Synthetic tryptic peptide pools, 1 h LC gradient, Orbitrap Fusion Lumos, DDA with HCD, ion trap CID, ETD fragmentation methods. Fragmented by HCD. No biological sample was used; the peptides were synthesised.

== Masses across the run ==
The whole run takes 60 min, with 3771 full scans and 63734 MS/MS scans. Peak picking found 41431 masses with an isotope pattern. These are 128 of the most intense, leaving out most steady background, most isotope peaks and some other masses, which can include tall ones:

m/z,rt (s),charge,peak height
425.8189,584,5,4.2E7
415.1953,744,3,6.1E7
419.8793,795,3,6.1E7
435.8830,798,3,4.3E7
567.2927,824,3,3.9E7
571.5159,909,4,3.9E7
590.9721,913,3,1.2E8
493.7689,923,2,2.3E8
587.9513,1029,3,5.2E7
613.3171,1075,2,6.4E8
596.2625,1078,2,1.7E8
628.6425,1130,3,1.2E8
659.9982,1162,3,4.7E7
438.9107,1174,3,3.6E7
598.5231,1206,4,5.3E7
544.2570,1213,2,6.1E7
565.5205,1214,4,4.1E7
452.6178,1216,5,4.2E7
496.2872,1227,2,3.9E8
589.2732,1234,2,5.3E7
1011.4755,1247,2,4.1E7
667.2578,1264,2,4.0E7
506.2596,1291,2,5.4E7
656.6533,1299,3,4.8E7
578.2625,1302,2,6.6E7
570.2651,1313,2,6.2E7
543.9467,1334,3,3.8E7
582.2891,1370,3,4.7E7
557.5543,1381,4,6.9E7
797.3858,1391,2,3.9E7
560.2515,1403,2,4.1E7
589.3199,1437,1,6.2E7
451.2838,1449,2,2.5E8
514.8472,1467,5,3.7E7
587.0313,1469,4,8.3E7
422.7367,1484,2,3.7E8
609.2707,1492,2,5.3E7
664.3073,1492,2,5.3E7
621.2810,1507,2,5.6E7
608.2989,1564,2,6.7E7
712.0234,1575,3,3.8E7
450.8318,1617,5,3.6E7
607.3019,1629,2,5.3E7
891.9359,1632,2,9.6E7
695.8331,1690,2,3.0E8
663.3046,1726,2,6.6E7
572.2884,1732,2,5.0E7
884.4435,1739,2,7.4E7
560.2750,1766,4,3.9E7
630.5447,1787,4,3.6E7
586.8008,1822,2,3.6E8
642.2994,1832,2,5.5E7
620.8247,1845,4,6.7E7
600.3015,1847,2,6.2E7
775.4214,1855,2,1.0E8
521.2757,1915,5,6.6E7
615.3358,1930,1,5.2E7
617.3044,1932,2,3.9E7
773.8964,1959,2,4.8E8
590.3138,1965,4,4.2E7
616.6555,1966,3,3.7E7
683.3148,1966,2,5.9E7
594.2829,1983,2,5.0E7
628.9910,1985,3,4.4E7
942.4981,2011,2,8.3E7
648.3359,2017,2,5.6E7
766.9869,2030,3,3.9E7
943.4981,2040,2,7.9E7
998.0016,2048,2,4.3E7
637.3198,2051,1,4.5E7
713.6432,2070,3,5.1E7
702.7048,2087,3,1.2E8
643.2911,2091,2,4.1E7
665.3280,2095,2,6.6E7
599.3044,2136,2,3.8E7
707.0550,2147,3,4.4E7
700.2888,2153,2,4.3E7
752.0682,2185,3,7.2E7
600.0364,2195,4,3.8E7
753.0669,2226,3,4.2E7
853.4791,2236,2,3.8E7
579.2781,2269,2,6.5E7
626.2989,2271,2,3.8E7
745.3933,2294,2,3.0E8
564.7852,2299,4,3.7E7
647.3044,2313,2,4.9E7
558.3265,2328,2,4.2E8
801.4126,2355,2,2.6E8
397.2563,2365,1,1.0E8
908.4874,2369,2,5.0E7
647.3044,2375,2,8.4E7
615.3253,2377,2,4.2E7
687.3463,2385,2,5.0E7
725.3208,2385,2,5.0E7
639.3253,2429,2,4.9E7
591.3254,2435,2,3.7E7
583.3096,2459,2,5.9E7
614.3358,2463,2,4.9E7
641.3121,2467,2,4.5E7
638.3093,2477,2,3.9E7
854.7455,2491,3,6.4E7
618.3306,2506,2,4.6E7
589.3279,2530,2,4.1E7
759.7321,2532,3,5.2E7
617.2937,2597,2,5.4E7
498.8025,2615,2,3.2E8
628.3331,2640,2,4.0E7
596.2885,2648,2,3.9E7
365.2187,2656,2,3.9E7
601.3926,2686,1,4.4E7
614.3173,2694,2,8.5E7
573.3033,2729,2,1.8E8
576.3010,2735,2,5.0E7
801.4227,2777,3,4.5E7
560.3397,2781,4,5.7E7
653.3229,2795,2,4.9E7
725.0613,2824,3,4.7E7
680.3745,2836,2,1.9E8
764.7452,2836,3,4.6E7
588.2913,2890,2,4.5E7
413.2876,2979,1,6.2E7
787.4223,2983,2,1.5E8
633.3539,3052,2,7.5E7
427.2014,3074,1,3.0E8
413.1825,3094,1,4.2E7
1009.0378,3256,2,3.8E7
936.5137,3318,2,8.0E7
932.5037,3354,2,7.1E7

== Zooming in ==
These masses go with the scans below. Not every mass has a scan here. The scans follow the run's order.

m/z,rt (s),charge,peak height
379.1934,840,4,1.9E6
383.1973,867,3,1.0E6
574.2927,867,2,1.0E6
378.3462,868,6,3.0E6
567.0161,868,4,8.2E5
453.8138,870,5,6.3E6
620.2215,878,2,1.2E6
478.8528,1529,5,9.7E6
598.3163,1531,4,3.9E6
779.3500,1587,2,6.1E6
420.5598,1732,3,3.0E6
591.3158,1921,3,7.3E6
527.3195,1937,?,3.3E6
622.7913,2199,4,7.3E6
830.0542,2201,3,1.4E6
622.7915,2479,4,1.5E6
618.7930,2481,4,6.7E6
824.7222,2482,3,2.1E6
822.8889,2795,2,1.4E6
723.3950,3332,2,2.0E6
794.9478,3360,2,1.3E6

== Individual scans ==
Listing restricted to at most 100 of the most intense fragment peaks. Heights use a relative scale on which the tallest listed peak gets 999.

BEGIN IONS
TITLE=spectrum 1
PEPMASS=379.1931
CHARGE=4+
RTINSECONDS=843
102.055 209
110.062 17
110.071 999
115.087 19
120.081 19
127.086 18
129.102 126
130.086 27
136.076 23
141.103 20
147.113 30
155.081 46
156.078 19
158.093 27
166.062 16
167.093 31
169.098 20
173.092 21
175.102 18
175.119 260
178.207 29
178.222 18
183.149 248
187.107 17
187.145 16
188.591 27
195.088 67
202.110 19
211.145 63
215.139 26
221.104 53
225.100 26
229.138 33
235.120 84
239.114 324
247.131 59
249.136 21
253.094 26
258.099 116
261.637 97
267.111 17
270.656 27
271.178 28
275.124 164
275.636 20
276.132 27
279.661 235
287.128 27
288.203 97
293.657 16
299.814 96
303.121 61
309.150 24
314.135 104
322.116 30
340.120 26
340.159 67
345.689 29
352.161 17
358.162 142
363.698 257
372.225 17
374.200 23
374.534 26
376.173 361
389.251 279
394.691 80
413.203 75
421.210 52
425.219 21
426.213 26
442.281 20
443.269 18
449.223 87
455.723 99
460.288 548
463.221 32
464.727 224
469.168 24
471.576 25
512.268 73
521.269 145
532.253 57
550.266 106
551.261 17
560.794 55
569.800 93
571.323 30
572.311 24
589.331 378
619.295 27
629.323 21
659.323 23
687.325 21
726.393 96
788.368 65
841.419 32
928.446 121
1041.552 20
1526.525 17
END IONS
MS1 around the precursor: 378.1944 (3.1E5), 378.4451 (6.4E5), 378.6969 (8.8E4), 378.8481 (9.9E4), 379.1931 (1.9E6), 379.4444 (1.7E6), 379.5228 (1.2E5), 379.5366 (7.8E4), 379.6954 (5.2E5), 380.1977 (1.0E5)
Identified fragments: immonium E (102.055), immonium H (110.071), internal AT-H2O (155.081), y1-NH3 (158.093), internal AT (173.092), y1 (175.119), internal PI-CO (183.149), internal TL-CO (187.145), b3(2+) (188.591), internal PI (211.145), internal TL (215.139), b2-H2O (221.104), internal DH-CO (225.100), internal HP (235.120), b2 (239.114), internal HH-CO (247.131), internal DH (253.094), internal HE (267.111), y2-NH3 (271.178), internal HH (275.124), internal HH+i (276.132), y2 (288.203), b5(2+) (293.657), b8(3+) (309.150), internal SDH-H2O (322.116), internal SDH (340.120), b9(3+) (352.161), b3-H2O (358.162), y6(2+) (363.698), y3-NH3 (372.225), b3 (376.173), y3 (389.251), b7(2+) (394.691), internal PISD (413.203), y7(2+) (421.210), y4-H2O (442.281), y8-H2O(2+) (455.723), y4 (460.288), b8(2+) (463.221), y8(2+) (464.727), internal SDHE (469.168), y12(3+) (471.576), y9-H2O(2+) (512.268), y9(2+) (521.269), internal PISDH (550.266), internal PISDH+i (551.261), y10-H2O(2+) (560.794), y10(2+) (569.800), y5-H2O (571.323), y5-NH3 (572.311), y5 (589.331), y11-H2O(2+) (629.323), y6 (726.393), b7 (788.368), y7 (841.419), y8 (928.446)
Best match: THHPISDHEATLR (prob. 0.50) / THHPLSDHEATLR (prob. 0.50)
Mass alone cannot separate the I and L versions.

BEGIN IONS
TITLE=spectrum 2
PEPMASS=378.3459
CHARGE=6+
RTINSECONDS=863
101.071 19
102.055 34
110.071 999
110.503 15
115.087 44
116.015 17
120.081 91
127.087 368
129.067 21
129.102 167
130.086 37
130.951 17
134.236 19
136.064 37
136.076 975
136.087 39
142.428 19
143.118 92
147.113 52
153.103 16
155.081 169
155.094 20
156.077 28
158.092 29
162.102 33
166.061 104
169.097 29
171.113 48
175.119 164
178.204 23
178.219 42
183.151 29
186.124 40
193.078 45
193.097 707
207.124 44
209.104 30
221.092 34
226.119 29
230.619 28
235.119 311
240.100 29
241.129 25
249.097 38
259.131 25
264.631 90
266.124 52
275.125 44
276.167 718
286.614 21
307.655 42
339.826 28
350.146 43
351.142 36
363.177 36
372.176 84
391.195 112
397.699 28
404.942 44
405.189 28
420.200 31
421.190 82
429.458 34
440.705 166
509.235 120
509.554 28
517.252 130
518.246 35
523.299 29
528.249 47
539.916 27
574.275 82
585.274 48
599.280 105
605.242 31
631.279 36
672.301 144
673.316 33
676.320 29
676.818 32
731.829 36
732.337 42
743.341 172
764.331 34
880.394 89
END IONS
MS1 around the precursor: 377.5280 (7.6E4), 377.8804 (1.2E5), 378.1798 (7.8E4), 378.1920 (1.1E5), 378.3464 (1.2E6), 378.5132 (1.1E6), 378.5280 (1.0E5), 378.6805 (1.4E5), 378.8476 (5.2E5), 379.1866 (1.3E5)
Identified fragments: immonium Q (101.071), immonium H (110.071), internal GP-CO (127.087), immonium Y (136.076), internal LG-CO (143.118), internal GP (155.081), y1-NH3 (158.092), internal LG (171.113), y1 (175.119), a2 (193.097), internal PH-CO (207.124), internal HA (209.104), b2 (221.092), internal PH (235.119), y4(2+) (264.631), internal HQ (266.124), internal HH (275.125), y2 (276.167), y9(3+) (339.826), internal PHQ (363.177), y7(2+) (372.176), b4 (391.195), internal PHQG (420.200), y11(3+) (421.190), y8(2+) (440.705), y9(2+) (509.235), internal PPHQG (517.252), internal PPHQG+i (518.246), y4 (528.249), y5 (585.274), y11-CH4SO(2+) (599.280), y11(2+) (631.279), y6 (672.301), y7 (743.341), y8 (880.394)
Best match: GYLGPPHQGPPM(+15.99)HHASGHDTR (prob. 0.99)

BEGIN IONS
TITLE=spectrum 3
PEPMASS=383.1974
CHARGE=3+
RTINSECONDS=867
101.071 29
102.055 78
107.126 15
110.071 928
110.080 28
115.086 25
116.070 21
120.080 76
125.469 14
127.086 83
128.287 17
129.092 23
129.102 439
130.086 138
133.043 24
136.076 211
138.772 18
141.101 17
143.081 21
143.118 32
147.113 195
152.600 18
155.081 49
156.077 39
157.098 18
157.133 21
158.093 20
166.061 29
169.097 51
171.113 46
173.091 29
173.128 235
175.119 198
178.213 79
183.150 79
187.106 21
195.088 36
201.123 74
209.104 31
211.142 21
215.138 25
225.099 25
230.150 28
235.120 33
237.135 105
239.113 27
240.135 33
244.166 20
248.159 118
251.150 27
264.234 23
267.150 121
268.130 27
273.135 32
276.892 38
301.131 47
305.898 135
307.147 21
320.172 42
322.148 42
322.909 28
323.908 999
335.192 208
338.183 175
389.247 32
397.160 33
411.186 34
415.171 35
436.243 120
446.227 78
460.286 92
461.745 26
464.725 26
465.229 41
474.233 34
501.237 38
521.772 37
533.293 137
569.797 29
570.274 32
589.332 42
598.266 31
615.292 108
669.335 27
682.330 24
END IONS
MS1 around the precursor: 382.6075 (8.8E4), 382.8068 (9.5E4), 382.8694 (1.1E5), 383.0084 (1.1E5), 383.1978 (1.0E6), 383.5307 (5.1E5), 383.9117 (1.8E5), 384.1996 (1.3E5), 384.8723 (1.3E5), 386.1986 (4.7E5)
Identified fragments: immonium H (110.071), y2-NH3(2+) (116.070), y1-H2O (129.102), y1-NH3 (130.086), immonium Y (136.076), y1 (147.113), a2 (173.128), b2 (201.123), y2-H2O (230.150), internal VH (237.135), y2 (248.159), y5(2+) (267.150), internal HY-CO (273.135), internal HY (301.131), b3-H2O (320.172), y3 (335.192), b3 (338.183), internal HYN (415.171), y4 (436.243), y8-H2O(2+) (465.229), y8(2+) (474.233), y5 (533.293), b5-NH3 (598.266), b5 (615.292)
Best match: TVHYNPTSTK (prob. 0.99)

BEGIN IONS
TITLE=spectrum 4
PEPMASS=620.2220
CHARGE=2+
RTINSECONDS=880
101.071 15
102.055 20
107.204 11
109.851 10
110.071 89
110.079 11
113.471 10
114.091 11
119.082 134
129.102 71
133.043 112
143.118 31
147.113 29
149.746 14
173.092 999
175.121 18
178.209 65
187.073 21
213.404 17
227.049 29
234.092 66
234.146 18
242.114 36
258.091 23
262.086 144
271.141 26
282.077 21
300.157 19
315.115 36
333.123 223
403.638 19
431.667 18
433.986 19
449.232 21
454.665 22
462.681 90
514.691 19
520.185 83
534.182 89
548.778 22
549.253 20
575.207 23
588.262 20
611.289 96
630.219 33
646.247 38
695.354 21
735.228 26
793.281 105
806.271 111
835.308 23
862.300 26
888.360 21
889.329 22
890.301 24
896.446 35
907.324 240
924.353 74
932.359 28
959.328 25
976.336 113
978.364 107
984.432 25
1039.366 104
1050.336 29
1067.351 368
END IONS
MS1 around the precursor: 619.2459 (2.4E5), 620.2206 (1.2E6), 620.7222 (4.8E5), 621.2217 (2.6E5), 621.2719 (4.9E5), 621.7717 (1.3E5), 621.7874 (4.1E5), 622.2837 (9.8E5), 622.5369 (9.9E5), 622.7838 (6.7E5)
Identified fragments: immonium H (110.071), immonium C(cam) (133.043), y2 (173.092), a2 (234.092), internal C(+57.02)P (258.091), b2 (262.086), b3-H2O (315.115), b3 (333.123), b8(2+) (534.182), internal C(+57.02)HYN (575.207), b5 (630.219), b6 (793.281), b7-H2O (889.329), b7-NH3 (890.301), b7 (907.324), y8 (978.364), a8 (1039.366), b8-NH3 (1050.336), b8 (1067.351)
Best match: TC(+57.02)AC(+57.02)HYNC(+57.02)PG (prob. 0.99)

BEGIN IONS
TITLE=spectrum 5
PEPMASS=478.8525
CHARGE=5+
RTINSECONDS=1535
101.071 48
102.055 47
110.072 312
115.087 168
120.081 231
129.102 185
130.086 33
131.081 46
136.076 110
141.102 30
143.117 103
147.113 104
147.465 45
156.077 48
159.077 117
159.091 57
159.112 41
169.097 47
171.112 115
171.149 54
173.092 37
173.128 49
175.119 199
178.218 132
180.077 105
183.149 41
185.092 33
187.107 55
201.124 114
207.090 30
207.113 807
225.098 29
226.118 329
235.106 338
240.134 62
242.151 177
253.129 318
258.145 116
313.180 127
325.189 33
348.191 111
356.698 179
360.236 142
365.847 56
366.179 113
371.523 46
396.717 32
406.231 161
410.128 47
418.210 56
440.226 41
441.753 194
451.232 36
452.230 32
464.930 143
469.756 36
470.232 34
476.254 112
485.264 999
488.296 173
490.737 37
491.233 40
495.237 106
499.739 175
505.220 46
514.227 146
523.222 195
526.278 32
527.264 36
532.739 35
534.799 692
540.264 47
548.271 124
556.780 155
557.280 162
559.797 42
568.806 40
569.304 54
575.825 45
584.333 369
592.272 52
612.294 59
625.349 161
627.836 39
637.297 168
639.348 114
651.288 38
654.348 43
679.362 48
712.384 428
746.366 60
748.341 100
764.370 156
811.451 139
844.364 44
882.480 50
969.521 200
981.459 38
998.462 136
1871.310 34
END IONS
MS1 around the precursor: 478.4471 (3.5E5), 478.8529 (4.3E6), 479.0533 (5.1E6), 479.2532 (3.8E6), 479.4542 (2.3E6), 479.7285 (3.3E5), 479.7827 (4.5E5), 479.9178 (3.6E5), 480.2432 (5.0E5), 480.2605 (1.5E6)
Identified fragments: immonium Q (101.071), immonium H (110.072), immonium F (120.081), internal SA-CO (131.081), internal AV-CO (143.117), internal SA (159.077), internal VS-CO (159.112), internal VS-H2O (169.097), internal AV (171.112), y1 (175.119), internal VS (187.107), internal HS-H2O (207.090), a2 (207.113), internal HS (225.098), internal QP (226.118), b2 (235.106), internal VSA-H2O (240.134), internal LQ (242.151), internal VSA (258.145), y5(2+) (313.180), internal PQV (325.189), b3 (348.191), y6(2+) (356.698), y3 (360.236), y7(2+) (406.231), y8(2+) (441.753), internal VSHQ (452.230), y13(3+) (464.930), b4 (476.254), y9(2+) (485.264), y4 (488.296), b9-H2O(2+) (490.737), b9-H2O(2+)+i (491.233), b9(2+) (499.739), internal PHSSN (523.222), y10-NH3(2+) (526.278), y10(2+) (534.799), b10(2+) (548.271), y11-NH3(2+) (575.825), y11(2+) (584.333), b11(2+) (612.294), y5 (625.349), y12-H2O(2+) (639.348), y6 (712.384), b14-NH3(2+) (746.366), y7 (811.451), y8 (882.480), y9 (969.521), b9 (998.462)
Best match: SFLQPHSSNPQVVSAVSHQGKR (prob. 0.99)

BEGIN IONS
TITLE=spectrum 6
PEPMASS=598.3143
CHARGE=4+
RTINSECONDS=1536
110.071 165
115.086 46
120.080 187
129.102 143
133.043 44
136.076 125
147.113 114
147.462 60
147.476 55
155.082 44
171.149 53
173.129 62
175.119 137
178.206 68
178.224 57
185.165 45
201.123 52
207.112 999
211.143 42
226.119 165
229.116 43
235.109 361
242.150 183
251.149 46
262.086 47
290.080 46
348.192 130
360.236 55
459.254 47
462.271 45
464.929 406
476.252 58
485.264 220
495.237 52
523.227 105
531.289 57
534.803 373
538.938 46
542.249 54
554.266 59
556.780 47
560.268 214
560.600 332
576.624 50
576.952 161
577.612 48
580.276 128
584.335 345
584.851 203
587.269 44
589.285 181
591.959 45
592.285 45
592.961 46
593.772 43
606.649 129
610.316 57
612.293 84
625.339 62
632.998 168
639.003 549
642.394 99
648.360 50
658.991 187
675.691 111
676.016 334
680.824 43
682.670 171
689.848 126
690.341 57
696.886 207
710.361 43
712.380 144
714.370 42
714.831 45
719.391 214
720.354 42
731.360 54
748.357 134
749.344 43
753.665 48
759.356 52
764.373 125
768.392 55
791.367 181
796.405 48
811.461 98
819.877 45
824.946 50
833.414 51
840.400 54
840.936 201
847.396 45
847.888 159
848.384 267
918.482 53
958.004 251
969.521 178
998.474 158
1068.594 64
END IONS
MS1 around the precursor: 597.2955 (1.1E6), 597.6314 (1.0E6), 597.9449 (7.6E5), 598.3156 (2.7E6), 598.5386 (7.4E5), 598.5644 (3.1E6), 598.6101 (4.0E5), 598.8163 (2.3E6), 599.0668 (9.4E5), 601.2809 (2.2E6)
Same neutral mass as scan 5, in a different charge state and at about the same time. The peaks in common include scan 5's y3, y6, y7, y9, y9(2+), y10(2+), y11(2+) and y13(3+).
Identified fragments: immonium H (110.071), immonium F (120.080), y1 (175.119), a2 (207.112), internal QP (226.119), b2 (235.109), internal LQ (242.150), b3 (348.192), y3 (360.236), y13(3+) (464.929), b4 (476.252), y9(2+) (485.264), internal PHSSN (523.227), y10(2+) (534.803), y11(2+) (584.335), y17(3+) (606.649), b11(2+) (612.293), y18(3+) (639.003), y12(2+) (648.360), y13(2+) (696.886), b6 (710.361), y6 (712.380), y20(3+) (719.391), y21(3+) (768.392), y7 (811.461), y16(2+) (840.936), y18(2+) (958.004), y9 (969.521), b9 (998.474), y10 (1068.594)
Best match: SFLQPHSSNPQVVSAVSHQGKR (prob. 0.99)

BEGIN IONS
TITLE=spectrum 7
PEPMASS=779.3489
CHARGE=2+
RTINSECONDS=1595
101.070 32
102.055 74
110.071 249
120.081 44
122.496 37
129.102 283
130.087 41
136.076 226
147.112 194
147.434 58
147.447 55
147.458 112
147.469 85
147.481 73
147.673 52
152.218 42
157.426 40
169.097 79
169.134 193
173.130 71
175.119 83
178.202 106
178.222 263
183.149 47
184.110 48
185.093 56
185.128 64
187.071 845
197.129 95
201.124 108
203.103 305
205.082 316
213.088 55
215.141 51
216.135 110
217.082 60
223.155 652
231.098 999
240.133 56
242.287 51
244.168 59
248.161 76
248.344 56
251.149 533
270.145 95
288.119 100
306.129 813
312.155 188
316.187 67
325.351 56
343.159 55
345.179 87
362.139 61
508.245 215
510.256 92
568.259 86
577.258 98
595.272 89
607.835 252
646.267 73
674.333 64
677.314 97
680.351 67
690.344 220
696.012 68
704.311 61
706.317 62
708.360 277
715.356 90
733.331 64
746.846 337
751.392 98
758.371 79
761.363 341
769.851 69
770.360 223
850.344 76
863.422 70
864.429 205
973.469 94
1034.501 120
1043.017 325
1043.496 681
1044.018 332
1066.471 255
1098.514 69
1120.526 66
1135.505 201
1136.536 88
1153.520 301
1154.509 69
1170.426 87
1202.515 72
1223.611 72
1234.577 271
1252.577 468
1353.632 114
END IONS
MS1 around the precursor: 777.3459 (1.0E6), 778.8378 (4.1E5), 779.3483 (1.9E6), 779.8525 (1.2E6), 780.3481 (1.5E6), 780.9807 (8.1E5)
Identified fragments: immonium E (102.055), immonium Y (136.076), y2-H2O (187.071), y2 (205.082), b2 (216.135), y3-H2O (288.119), y3 (306.129), b3 (345.179), b4 (508.245), b11-H2O(2+) (568.259), b11(2+) (577.258), b5 (595.272), b13(2+) (677.314), b6-H2O (690.344), b6 (708.360), b14-NH3(2+) (733.331), precursor-H2O(2+) (770.360), y9 (850.344), b10 (1066.471), b11-H2O (1135.505), b11 (1153.520), b11+i (1154.509), b12-H2O (1234.577), b12 (1252.577), b13 (1353.632)
Best match: SKEYSIAGDDSVTEG (prob. 0.99)

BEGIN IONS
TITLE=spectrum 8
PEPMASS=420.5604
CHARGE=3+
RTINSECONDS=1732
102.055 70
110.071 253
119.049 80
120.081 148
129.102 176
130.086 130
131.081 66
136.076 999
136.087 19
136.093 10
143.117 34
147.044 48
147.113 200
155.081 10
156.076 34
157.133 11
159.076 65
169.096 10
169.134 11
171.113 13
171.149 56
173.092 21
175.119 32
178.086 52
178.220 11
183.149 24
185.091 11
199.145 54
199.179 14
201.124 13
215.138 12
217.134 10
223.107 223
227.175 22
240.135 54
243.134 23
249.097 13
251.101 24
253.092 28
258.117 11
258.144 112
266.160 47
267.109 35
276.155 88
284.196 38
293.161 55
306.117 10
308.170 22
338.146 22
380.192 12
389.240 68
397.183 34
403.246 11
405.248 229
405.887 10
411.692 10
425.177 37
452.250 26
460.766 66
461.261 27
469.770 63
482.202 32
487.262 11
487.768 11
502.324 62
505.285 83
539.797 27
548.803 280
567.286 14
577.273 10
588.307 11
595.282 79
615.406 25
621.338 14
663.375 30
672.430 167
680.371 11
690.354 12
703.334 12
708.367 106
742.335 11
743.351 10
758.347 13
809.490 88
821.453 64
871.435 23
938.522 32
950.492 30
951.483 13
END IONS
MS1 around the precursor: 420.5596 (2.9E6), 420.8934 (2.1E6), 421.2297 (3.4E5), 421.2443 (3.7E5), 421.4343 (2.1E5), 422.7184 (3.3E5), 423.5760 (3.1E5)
Identified fragments: immonium E (102.055), immonium H (110.071), y1-H2O (129.102), y1-NH3 (130.086), internal SA-CO (131.081), immonium Y (136.076), internal GL-CO (143.117), y1 (147.113), internal SA (159.076), internal GL (171.113), internal LL-CO (199.179), internal LE-CO (215.138), a2 (223.107), internal LL (227.175), internal LE (243.134), internal EH-H2O (249.097), b2 (251.101), y2-H2O (258.144), internal EH (267.109), y2 (276.155), internal GLL (284.196), internal HGL (308.170), internal AEH (338.146), y3 (389.240), y7(2+) (405.248), internal SAEH (425.177), y8-H2O(2+) (460.766), y8-NH3(2+) (461.261), y8(2+) (469.770), y4 (502.324), y9(2+) (505.285), y10-H2O(2+) (539.797), y10(2+) (548.803), y5 (615.406), y6 (672.430), b7 (758.347), y7 (809.490), b8 (871.435), y8 (938.522)
Best match: YSAEHGLLLEK (prob. 0.99)

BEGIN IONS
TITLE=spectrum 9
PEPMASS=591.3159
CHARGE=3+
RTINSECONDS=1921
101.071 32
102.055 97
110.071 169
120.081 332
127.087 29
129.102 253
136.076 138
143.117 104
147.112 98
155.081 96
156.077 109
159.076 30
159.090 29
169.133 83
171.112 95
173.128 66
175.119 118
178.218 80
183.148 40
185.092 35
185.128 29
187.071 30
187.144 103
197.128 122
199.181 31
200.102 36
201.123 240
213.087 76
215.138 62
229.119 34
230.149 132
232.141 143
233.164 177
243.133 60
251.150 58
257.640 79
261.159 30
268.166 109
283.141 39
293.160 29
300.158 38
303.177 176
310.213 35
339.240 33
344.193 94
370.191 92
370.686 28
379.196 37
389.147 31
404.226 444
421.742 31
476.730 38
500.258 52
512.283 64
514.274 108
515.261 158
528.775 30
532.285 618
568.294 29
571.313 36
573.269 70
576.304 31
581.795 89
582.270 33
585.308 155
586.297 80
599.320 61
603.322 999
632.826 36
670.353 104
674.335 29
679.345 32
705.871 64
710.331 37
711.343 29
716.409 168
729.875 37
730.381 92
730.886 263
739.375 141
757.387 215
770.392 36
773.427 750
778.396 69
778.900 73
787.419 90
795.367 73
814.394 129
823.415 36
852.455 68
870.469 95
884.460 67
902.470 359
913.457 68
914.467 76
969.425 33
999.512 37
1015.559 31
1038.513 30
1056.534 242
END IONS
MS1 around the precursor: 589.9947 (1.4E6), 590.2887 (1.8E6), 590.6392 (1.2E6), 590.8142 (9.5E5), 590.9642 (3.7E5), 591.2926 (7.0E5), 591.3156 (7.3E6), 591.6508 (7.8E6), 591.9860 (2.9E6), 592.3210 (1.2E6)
Identified fragments: immonium Q (101.071), immonium E (102.055), internal GL-CO (143.117), internal AS (159.076), internal GL (171.112), internal SL-CO (173.128), y1 (175.119), internal LA (185.128), internal EG (187.071), internal AQ (200.102), internal SL (201.123), internal LE-CO (215.138), y2 (232.141), internal LE (243.133), y5-H2O(2+) (257.640), y6-H2O(2+) (293.160), b6(2+) (300.158), y3 (303.177), b3 (344.193), b8-H2O(2+) (370.191), b8-NH3(2+) (370.686), b8(2+) (379.196), y4 (404.226), b10(2+) (500.258), b5 (512.283), y5-H2O (514.274), y5-NH3 (515.261), b11(2+) (528.775), y5 (532.285), a6 (571.313), b12-H2O(2+) (576.304), b12(2+) (585.308), y6-NH3 (586.297), b6 (599.320), y6 (603.322), b7 (670.353), y15-H2O(2+) (705.871), y7 (716.409), b8-H2O (739.375), b8 (757.387), y8 (773.427), b9-H2O (852.455), b9 (870.469), y9-H2O (884.460), y9 (902.470), b10 (999.512), y10 (1015.559), b11-H2O (1038.513), b11 (1056.534)
Best match: KNTPASASLEGLAQTAGR (prob. 0.99)

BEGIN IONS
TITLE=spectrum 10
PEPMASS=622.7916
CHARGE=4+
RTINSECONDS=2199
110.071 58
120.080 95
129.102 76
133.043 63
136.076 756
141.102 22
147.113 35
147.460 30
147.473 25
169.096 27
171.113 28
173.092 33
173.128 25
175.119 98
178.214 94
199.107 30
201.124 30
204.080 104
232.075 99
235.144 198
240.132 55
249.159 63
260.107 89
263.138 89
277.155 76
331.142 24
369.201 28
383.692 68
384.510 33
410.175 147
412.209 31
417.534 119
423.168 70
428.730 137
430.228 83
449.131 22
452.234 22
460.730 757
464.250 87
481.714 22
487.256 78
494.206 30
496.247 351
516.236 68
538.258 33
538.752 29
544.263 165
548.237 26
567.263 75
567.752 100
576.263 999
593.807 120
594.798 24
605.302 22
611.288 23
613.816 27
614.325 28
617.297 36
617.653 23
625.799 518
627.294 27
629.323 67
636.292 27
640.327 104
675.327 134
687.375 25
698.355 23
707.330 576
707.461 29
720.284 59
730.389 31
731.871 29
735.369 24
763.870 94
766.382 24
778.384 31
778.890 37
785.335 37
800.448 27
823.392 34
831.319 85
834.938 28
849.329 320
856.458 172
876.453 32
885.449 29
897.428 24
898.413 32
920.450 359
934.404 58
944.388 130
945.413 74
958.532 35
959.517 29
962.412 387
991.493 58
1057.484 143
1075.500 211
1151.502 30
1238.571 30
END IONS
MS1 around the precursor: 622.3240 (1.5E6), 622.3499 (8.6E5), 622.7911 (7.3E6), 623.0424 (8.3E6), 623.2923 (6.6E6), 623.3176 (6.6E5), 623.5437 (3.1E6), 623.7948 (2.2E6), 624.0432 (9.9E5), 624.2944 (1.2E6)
Identified fragments: immonium H (110.071), immonium C(cam) (133.043), immonium Y (136.076), internal AP-CO (141.102), internal AP (169.096), internal GL (171.113), y1 (175.119), internal C(+57.02)A-CO (204.080), internal C(+57.02)A (232.075), internal YV-CO (235.144), internal LY-CO (249.159), internal VC(+57.02) (260.107), internal YV (263.138), internal LY (277.155), internal VC(+57.02)A (331.142), y3 (369.201), y6(2+) (383.692), y10(3+) (384.510), y7(2+) (412.209), y11(3+) (417.534), internal YVC(+57.02) (423.168), y8-CH4SO(2+) (428.730), internal EM(+15.99)GD (449.131), y4-CH4SO (452.234), y8(2+) (460.730), y9-CH4SO(2+) (464.250), internal YVC(+57.02)A (494.206), y9(2+) (496.247), y4 (516.236), y10-CH4SO(2+) (544.263), b5 (548.237), y10-NH3(2+) (567.752), y10(2+) (576.263), y11-CH4SO(2+) (593.807), y11(2+) (625.799), y5 (629.323), y12-CH4SO(2+) (675.327), y12(2+) (707.330), b7 (720.284), y13-CH4SO(2+) (731.871), y13(2+) (763.870), y6 (766.382), b8-CH4SO (785.335), y7 (823.392), b8-H2O (831.319), b8 (849.329), y8-CH4SO (856.458), b9-CH4SO (898.413), y8 (920.450), b9-H2O (944.388), b9 (962.412), y9 (991.493), b10-H2O (1057.484), b10 (1075.500), y10 (1151.502), b11 (1238.571)
Best match: TGLEM(+15.99)GDELLYVC(+57.02)APGHIM(+15.99)GHR (prob. 0.99)

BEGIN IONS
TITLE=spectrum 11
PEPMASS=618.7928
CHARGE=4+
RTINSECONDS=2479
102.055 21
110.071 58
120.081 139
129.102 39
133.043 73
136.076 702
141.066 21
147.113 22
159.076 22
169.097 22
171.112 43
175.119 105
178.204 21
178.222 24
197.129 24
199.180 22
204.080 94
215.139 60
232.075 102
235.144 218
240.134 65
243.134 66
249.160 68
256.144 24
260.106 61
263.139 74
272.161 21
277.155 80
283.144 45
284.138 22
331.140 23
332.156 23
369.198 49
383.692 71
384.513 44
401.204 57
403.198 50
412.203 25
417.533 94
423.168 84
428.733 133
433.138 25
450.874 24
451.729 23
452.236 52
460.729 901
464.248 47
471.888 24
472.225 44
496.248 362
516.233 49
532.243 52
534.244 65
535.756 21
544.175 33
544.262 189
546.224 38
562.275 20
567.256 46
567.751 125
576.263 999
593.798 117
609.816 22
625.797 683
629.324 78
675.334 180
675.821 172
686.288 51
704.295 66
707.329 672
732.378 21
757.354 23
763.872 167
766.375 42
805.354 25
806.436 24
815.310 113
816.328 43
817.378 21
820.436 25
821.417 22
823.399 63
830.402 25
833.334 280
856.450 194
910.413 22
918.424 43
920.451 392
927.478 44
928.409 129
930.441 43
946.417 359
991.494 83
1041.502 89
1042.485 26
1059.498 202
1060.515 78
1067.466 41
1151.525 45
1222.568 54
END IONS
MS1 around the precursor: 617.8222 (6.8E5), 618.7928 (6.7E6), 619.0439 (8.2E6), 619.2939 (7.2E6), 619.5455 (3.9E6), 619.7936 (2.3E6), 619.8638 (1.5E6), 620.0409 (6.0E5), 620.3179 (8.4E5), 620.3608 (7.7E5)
Relative to scan 10, the neutral mass is about 16.00 Da lighter. Shared peaks include scan 10's y9(2+), y10, y10(2+), y10(3+), y11(2+), y11(3+), y12(2+) and y13(2+). Shifted by that mass: that scan's b5 to 532.243, b7 to 704.295, b8 to 833.334, b9 to 946.417, b10 to 1059.498.
Identified fragments: immonium E (102.055), immonium H (110.071), immonium C(cam) (133.043), immonium Y (136.076), b2-H2O (141.066), b2 (159.076), internal AP (169.097), internal GL (171.112), y1 (175.119), internal C(+57.02)A-CO (204.080), internal LE-CO (215.139), internal C(+57.02)A (232.075), internal YV-CO (235.144), internal LE (243.134), internal LY-CO (249.160), internal VC(+57.02) (260.106), internal YV (263.139), b3 (272.161), internal LY (277.155), internal VC(+57.02)A (331.140), y3 (369.198), y6(2+) (383.692), y10(3+) (384.513), b4 (401.204), y7(2+) (412.203), y11(3+) (417.533), internal YVC(+57.02) (423.168), y8-CH4SO(2+) (428.733), internal EMGD (433.138), y4-CH4SO (452.236), y8(2+) (460.729), y9-CH4SO(2+) (464.248), y12(3+) (471.888), y9(2+) (496.248), y4 (516.233), b5 (532.243), y10-CH4SO(2+) (544.262), y10-NH3(2+) (567.751), y10(2+) (576.263), y11-CH4SO(2+) (593.798), y11(2+) (625.797), y5 (629.324), y12-CH4SO(2+) (675.334), b7-H2O (686.288), b7 (704.295), y12(2+) (707.329), y13(2+) (763.872), y6 (766.375), y7 (823.399), b8 (833.334), y8-CH4SO (856.450), a9 (918.424), y8 (920.451), y9-CH4SO (927.478), b9-H2O (928.409), b9 (946.417), y9 (991.494), b10-H2O (1041.502), b10 (1059.498), b10+i (1060.515), y10 (1151.525), b11 (1222.568)
Best match: TGLEMGDELLYVC(+57.02)APGHIM(+15.99)GHR (prob. 0.99)

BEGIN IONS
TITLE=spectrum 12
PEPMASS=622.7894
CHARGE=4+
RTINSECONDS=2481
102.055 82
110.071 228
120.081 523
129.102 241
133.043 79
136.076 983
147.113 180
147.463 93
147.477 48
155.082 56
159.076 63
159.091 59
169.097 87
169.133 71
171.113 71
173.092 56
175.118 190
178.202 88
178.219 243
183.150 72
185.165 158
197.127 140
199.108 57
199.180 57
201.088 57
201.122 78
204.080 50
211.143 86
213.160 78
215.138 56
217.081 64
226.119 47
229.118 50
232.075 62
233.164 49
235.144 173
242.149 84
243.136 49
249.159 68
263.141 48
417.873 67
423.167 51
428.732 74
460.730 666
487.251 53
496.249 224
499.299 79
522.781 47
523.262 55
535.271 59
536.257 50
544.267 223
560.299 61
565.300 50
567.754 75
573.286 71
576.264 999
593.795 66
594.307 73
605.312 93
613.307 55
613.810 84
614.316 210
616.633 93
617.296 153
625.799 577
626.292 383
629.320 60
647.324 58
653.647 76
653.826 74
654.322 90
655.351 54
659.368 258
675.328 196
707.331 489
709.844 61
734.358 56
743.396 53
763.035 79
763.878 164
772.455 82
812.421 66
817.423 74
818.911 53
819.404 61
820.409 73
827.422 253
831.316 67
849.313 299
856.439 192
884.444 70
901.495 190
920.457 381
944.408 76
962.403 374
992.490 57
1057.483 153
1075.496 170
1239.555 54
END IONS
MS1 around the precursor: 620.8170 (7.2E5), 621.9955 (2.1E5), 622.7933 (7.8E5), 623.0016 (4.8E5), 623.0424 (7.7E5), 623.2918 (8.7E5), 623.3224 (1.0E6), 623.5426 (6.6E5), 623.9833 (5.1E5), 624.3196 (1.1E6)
The same precursor as scan 10, but 5 min later. The peaks in common include scan 10's y5, y8, y8(2+), y9(2+), y10(2+), y11(2+), y12(2+) and y13(2+).
Identified fragments: immonium E (102.055), immonium H (110.071), immonium C(cam) (133.043), immonium Y (136.076), internal PG (155.082), b2 (159.076), internal AP (169.097), internal GL (171.113), y1 (175.118), internal C(+57.02)A-CO (204.080), internal LE-CO (215.138), internal APG (226.119), internal C(+57.02)A (232.075), internal YV-CO (235.144), internal LE (243.136), internal YV (263.141), internal YVC(+57.02) (423.167), y8-CH4SO(2+) (428.732), y8(2+) (460.730), y9(2+) (496.249), internal LYVC(+57.02) (536.257), y10-CH4SO(2+) (544.267), y10-NH3(2+) (567.754), y10(2+) (576.264), y11-CH4SO(2+) (593.795), y11-CH4SO(2+)+i (594.307), y11-NH3(2+) (617.296), y11(2+) (625.799), y11(2+)+i (626.292), y5 (629.320), y12-CH4SO(2+) (675.328), y12(2+) (707.331), y13(2+) (763.878), y14(2+) (820.409), b8-H2O (831.316), y8 (920.457), b9-H2O (944.408), b9 (962.403), b10-H2O (1057.483), b10 (1075.496)
Best match: TGLEM(+15.99)GDELLYVC(+57.02)APGHIM(+15.99)GHR (prob. 0.90)

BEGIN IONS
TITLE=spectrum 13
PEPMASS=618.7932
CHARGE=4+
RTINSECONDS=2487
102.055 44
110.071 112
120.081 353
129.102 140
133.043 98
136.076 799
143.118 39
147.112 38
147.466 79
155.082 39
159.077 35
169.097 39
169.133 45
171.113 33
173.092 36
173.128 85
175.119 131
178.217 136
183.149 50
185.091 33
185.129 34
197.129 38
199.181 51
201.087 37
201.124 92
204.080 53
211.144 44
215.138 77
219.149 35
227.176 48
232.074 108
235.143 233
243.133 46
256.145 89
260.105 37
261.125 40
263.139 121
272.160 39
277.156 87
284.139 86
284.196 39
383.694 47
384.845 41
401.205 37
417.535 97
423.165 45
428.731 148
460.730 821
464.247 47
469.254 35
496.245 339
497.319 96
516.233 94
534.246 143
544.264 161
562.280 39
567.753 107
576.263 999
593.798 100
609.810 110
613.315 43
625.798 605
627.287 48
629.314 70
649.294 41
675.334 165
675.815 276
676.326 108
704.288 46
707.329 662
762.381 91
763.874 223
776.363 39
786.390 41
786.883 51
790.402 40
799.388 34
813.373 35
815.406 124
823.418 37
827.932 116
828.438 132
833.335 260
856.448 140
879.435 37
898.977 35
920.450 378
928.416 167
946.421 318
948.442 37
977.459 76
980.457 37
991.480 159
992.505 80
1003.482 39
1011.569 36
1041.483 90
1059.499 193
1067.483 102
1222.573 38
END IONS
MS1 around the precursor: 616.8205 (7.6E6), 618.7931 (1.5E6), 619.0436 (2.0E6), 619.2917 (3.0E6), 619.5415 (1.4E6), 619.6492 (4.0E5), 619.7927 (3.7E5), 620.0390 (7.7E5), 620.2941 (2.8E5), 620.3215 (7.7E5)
The same precursor as scan 11 and at about the same time. The peaks in common include scan 11's y8(2+), y9, y9(2+), y10(2+), y11(2+), y11(3+), y12(2+) and y13(2+).
Identified fragments: immonium E (102.055), immonium H (110.071), immonium C(cam) (133.043), immonium Y (136.076), internal GL-CO (143.118), internal PG (155.082), b2 (159.077), internal AP (169.097), internal GL (171.113), y1 (175.119), internal LL-CO (199.181), internal C(+57.02)A-CO (204.080), internal LE-CO (215.138), internal LL (227.176), internal C(+57.02)A (232.074), internal YV-CO (235.143), internal LE (243.133), internal VC(+57.02) (260.105), internal IM(+15.99) (261.125), internal YV (263.139), b3 (272.160), internal LY (277.156), y6(2+) (383.694), b4 (401.205), y11(3+) (417.535), internal YVC(+57.02) (423.165), y8-CH4SO(2+) (428.731), y8(2+) (460.730), y9-CH4SO(2+) (464.247), y9(2+) (496.245), y4 (516.233), y10-CH4SO(2+) (544.264), y10-NH3(2+) (567.753), y10(2+) (576.263), y11-CH4SO(2+) (593.798), y11(2+) (625.798), y5 (629.314), y12-CH4SO(2+) (675.334), b7 (704.288), y12(2+) (707.329), y13(2+) (763.874), b8 (833.335), y8-CH4SO (856.448), y8 (920.450), b9-H2O (928.416), b9 (946.421), y9 (991.480), b10-H2O (1041.483), b10 (1059.499), b11 (1222.573)
Best match: TGLEMGDELLYVC(+57.02)APGHIM(+15.99)GHR (prob. 0.99)

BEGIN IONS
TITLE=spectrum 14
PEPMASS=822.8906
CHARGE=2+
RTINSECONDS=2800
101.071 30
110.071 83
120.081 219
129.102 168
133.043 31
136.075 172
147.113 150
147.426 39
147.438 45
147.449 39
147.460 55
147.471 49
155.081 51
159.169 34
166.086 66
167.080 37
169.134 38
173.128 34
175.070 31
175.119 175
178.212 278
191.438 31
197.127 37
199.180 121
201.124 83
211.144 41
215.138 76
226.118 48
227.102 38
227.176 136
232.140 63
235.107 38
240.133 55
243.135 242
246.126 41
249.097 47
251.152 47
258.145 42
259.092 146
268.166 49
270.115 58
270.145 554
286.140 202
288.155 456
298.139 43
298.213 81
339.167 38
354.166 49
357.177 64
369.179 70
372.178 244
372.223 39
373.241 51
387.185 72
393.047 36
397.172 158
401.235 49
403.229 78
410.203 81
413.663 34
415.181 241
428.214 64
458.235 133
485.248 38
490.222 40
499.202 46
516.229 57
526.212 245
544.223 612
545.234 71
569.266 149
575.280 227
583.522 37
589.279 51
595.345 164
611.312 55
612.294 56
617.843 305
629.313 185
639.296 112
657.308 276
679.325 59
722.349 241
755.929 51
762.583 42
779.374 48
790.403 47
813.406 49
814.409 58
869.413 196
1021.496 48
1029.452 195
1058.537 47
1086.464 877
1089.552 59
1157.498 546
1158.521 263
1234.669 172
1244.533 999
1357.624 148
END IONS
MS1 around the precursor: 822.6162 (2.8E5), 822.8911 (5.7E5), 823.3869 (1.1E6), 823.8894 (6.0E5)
Identified fragments: immonium F (120.081), immonium C(cam) (133.043), b2 (175.070), y1 (175.119), b3-H2O (270.145), b3 (288.155), a4 (373.241), b4 (401.235), y3 (403.229), y5 (575.280), y12(2+) (679.325), y6 (722.349), y14(2+) (779.374), y7 (869.413), y8 (1029.452), y9 (1086.464), y10 (1157.498), y11 (1244.533), y12 (1357.624)
Best match: SSLLSAGC(+57.02)FFGDEVR (prob. 0.99)

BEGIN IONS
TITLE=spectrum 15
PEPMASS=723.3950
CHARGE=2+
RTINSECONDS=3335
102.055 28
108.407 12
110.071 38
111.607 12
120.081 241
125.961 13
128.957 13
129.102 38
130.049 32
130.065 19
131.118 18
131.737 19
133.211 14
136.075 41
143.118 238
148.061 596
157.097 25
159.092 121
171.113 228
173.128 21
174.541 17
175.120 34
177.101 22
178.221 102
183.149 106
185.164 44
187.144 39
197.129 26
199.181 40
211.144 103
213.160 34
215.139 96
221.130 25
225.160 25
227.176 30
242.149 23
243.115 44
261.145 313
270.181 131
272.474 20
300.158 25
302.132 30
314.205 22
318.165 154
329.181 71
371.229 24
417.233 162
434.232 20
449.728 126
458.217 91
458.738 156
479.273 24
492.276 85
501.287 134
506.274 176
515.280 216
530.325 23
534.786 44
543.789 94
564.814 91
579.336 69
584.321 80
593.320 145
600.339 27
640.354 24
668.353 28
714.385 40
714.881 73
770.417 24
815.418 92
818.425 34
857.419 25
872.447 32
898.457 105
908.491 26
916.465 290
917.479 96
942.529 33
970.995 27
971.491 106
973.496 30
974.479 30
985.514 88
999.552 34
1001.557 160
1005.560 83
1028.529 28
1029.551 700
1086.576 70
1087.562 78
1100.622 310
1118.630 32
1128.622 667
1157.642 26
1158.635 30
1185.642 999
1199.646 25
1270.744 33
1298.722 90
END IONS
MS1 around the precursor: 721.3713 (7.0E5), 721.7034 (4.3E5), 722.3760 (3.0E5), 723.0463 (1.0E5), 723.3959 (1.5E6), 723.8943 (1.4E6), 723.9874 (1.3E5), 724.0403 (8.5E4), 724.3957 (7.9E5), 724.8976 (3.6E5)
Identified fragments: immonium E (102.055), immonium F (120.081), internal VG-CO (129.102), y1-H2O (130.049), internal GL-CO (143.118), y1 (148.061), internal VG (157.097), immonium W (159.092), internal GL (171.113), internal PL-CO (183.149), internal LV-CO (185.164), internal TL-CO (187.144), internal TL-H2O (197.129), internal PL (211.144), internal LV (213.160), internal TL (215.139), y2 (261.145), internal LVG (270.181), y3-H2O (300.158), internal TLV (314.205), y3 (318.165), internal TLVG (371.229), y4 (417.233), b7-H2O(2+) (449.728), b3 (458.217), b7(2+) (458.738), b8-H2O(2+) (506.274), b8(2+) (515.280), y5 (530.325), b9(2+) (564.814), b10-H2O(2+) (584.321), b10(2+) (593.320), a5 (640.354), b5 (668.353), precursor-H2O(2+) (714.385), precursor-NH3(2+) (714.881), b6 (815.418), b7-H2O (898.457), b7 (916.465), b7+i (917.479), a8 (1001.557), b8 (1029.551), a9 (1100.622), b9 (1128.622), a10 (1157.642), a10+i (1158.635), b10 (1185.642), a11 (1270.744), b11 (1298.722)
Best match: WDRPLFTLVGLE (prob. 0.99)

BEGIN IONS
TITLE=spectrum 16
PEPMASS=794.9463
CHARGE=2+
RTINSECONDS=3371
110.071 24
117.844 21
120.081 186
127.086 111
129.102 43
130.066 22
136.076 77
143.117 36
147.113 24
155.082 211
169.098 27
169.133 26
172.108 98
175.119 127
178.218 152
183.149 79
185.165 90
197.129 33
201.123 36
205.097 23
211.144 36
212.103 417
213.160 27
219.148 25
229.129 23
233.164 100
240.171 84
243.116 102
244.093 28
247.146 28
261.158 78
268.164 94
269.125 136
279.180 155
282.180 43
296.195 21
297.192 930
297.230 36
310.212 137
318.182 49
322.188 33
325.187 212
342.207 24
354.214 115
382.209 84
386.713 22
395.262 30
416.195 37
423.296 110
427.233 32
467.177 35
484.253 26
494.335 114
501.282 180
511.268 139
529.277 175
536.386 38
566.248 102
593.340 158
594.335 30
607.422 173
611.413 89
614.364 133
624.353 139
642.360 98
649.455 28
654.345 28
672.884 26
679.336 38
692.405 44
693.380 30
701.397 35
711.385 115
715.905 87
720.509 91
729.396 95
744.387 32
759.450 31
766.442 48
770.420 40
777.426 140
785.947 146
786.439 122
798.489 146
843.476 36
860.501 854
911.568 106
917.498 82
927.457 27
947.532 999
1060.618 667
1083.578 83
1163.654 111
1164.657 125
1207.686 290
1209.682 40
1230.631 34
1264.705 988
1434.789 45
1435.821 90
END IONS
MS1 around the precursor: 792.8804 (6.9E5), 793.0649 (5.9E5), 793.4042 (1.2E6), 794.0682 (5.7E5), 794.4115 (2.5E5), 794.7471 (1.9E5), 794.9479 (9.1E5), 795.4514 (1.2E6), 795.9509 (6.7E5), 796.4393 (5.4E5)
Identified fragments: immonium F (120.081), a2 (127.086), b2 (155.082), internal PA (169.098), y1 (175.119), internal LS (201.123), internal GF (205.097), b3 (212.103), internal FL-CO (233.164), internal FL (261.158), internal PGI (268.164), a4 (297.192), internal IGF (318.182), y2 (322.188), b4 (325.187), a5 (354.214), b5 (382.209), a6 (501.282), b6-H2O (511.268), b6 (529.277), y5 (593.340), y5+i (594.335), a7 (614.364), b7-H2O (624.353), b7 (642.360), y6 (692.405), a8 (701.397), b8-H2O (711.385), b8 (729.396), y15(2+) (766.442), precursor-H2O(2+) (785.947), precursor-NH3(2+) (786.439), y8-NH3 (843.476), y8 (860.501), y9 (947.532), y10 (1060.618), y11 (1207.686), y12 (1264.705)
Best match: GPGIGFLSPAVGTLFR (prob. 0.99)

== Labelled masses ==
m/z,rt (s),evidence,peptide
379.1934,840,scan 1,THHPISDHEATLR (I or L uncertain)
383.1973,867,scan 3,TVHYNPTSTK
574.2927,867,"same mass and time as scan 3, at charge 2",TVHYNPTSTK
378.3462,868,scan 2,GYLGPPHQGPPM(+15.99)HHASGHDTR
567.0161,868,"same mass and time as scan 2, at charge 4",GYLGPPHQGPPM(+15.99)HHASGHDTR
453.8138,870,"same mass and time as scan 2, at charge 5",GYLGPPHQGPPM(+15.99)HHASGHDTR
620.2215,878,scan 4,TC(+57.02)AC(+57.02)HYNC(+57.02)PG
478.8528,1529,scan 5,SFLQPHSSNPQVVSAVSHQGKR
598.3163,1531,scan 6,SFLQPHSSNPQVVSAVSHQGKR
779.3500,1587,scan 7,SKEYSIAGDDSVTEG
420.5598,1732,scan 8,YSAEHGLLLEK
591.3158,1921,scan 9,KNTPASASLEGLAQTAGR
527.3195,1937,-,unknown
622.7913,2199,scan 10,TGLEM(+15.99)GDELLYVC(+57.02)APGHIM(+15.99)GHR
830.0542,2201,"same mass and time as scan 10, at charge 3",TGLEM(+15.99)GDELLYVC(+57.02)APGHIM(+15.99)GHR
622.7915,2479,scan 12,TGLEM(+15.99)GDELLYVC(+57.02)APGHIM(+15.99)GHR
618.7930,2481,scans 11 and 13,TGLEMGDELLYVC(+57.02)APGHIM(+15.99)GHR
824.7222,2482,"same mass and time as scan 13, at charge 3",TGLEMGDELLYVC(+57.02)APGHIM(+15.99)GHR
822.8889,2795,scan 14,SSLLSAGC(+57.02)FFGDEVR
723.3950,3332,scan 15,WDRPLFTLVGLE
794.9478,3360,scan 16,GPGIGFLSPAVGTLFR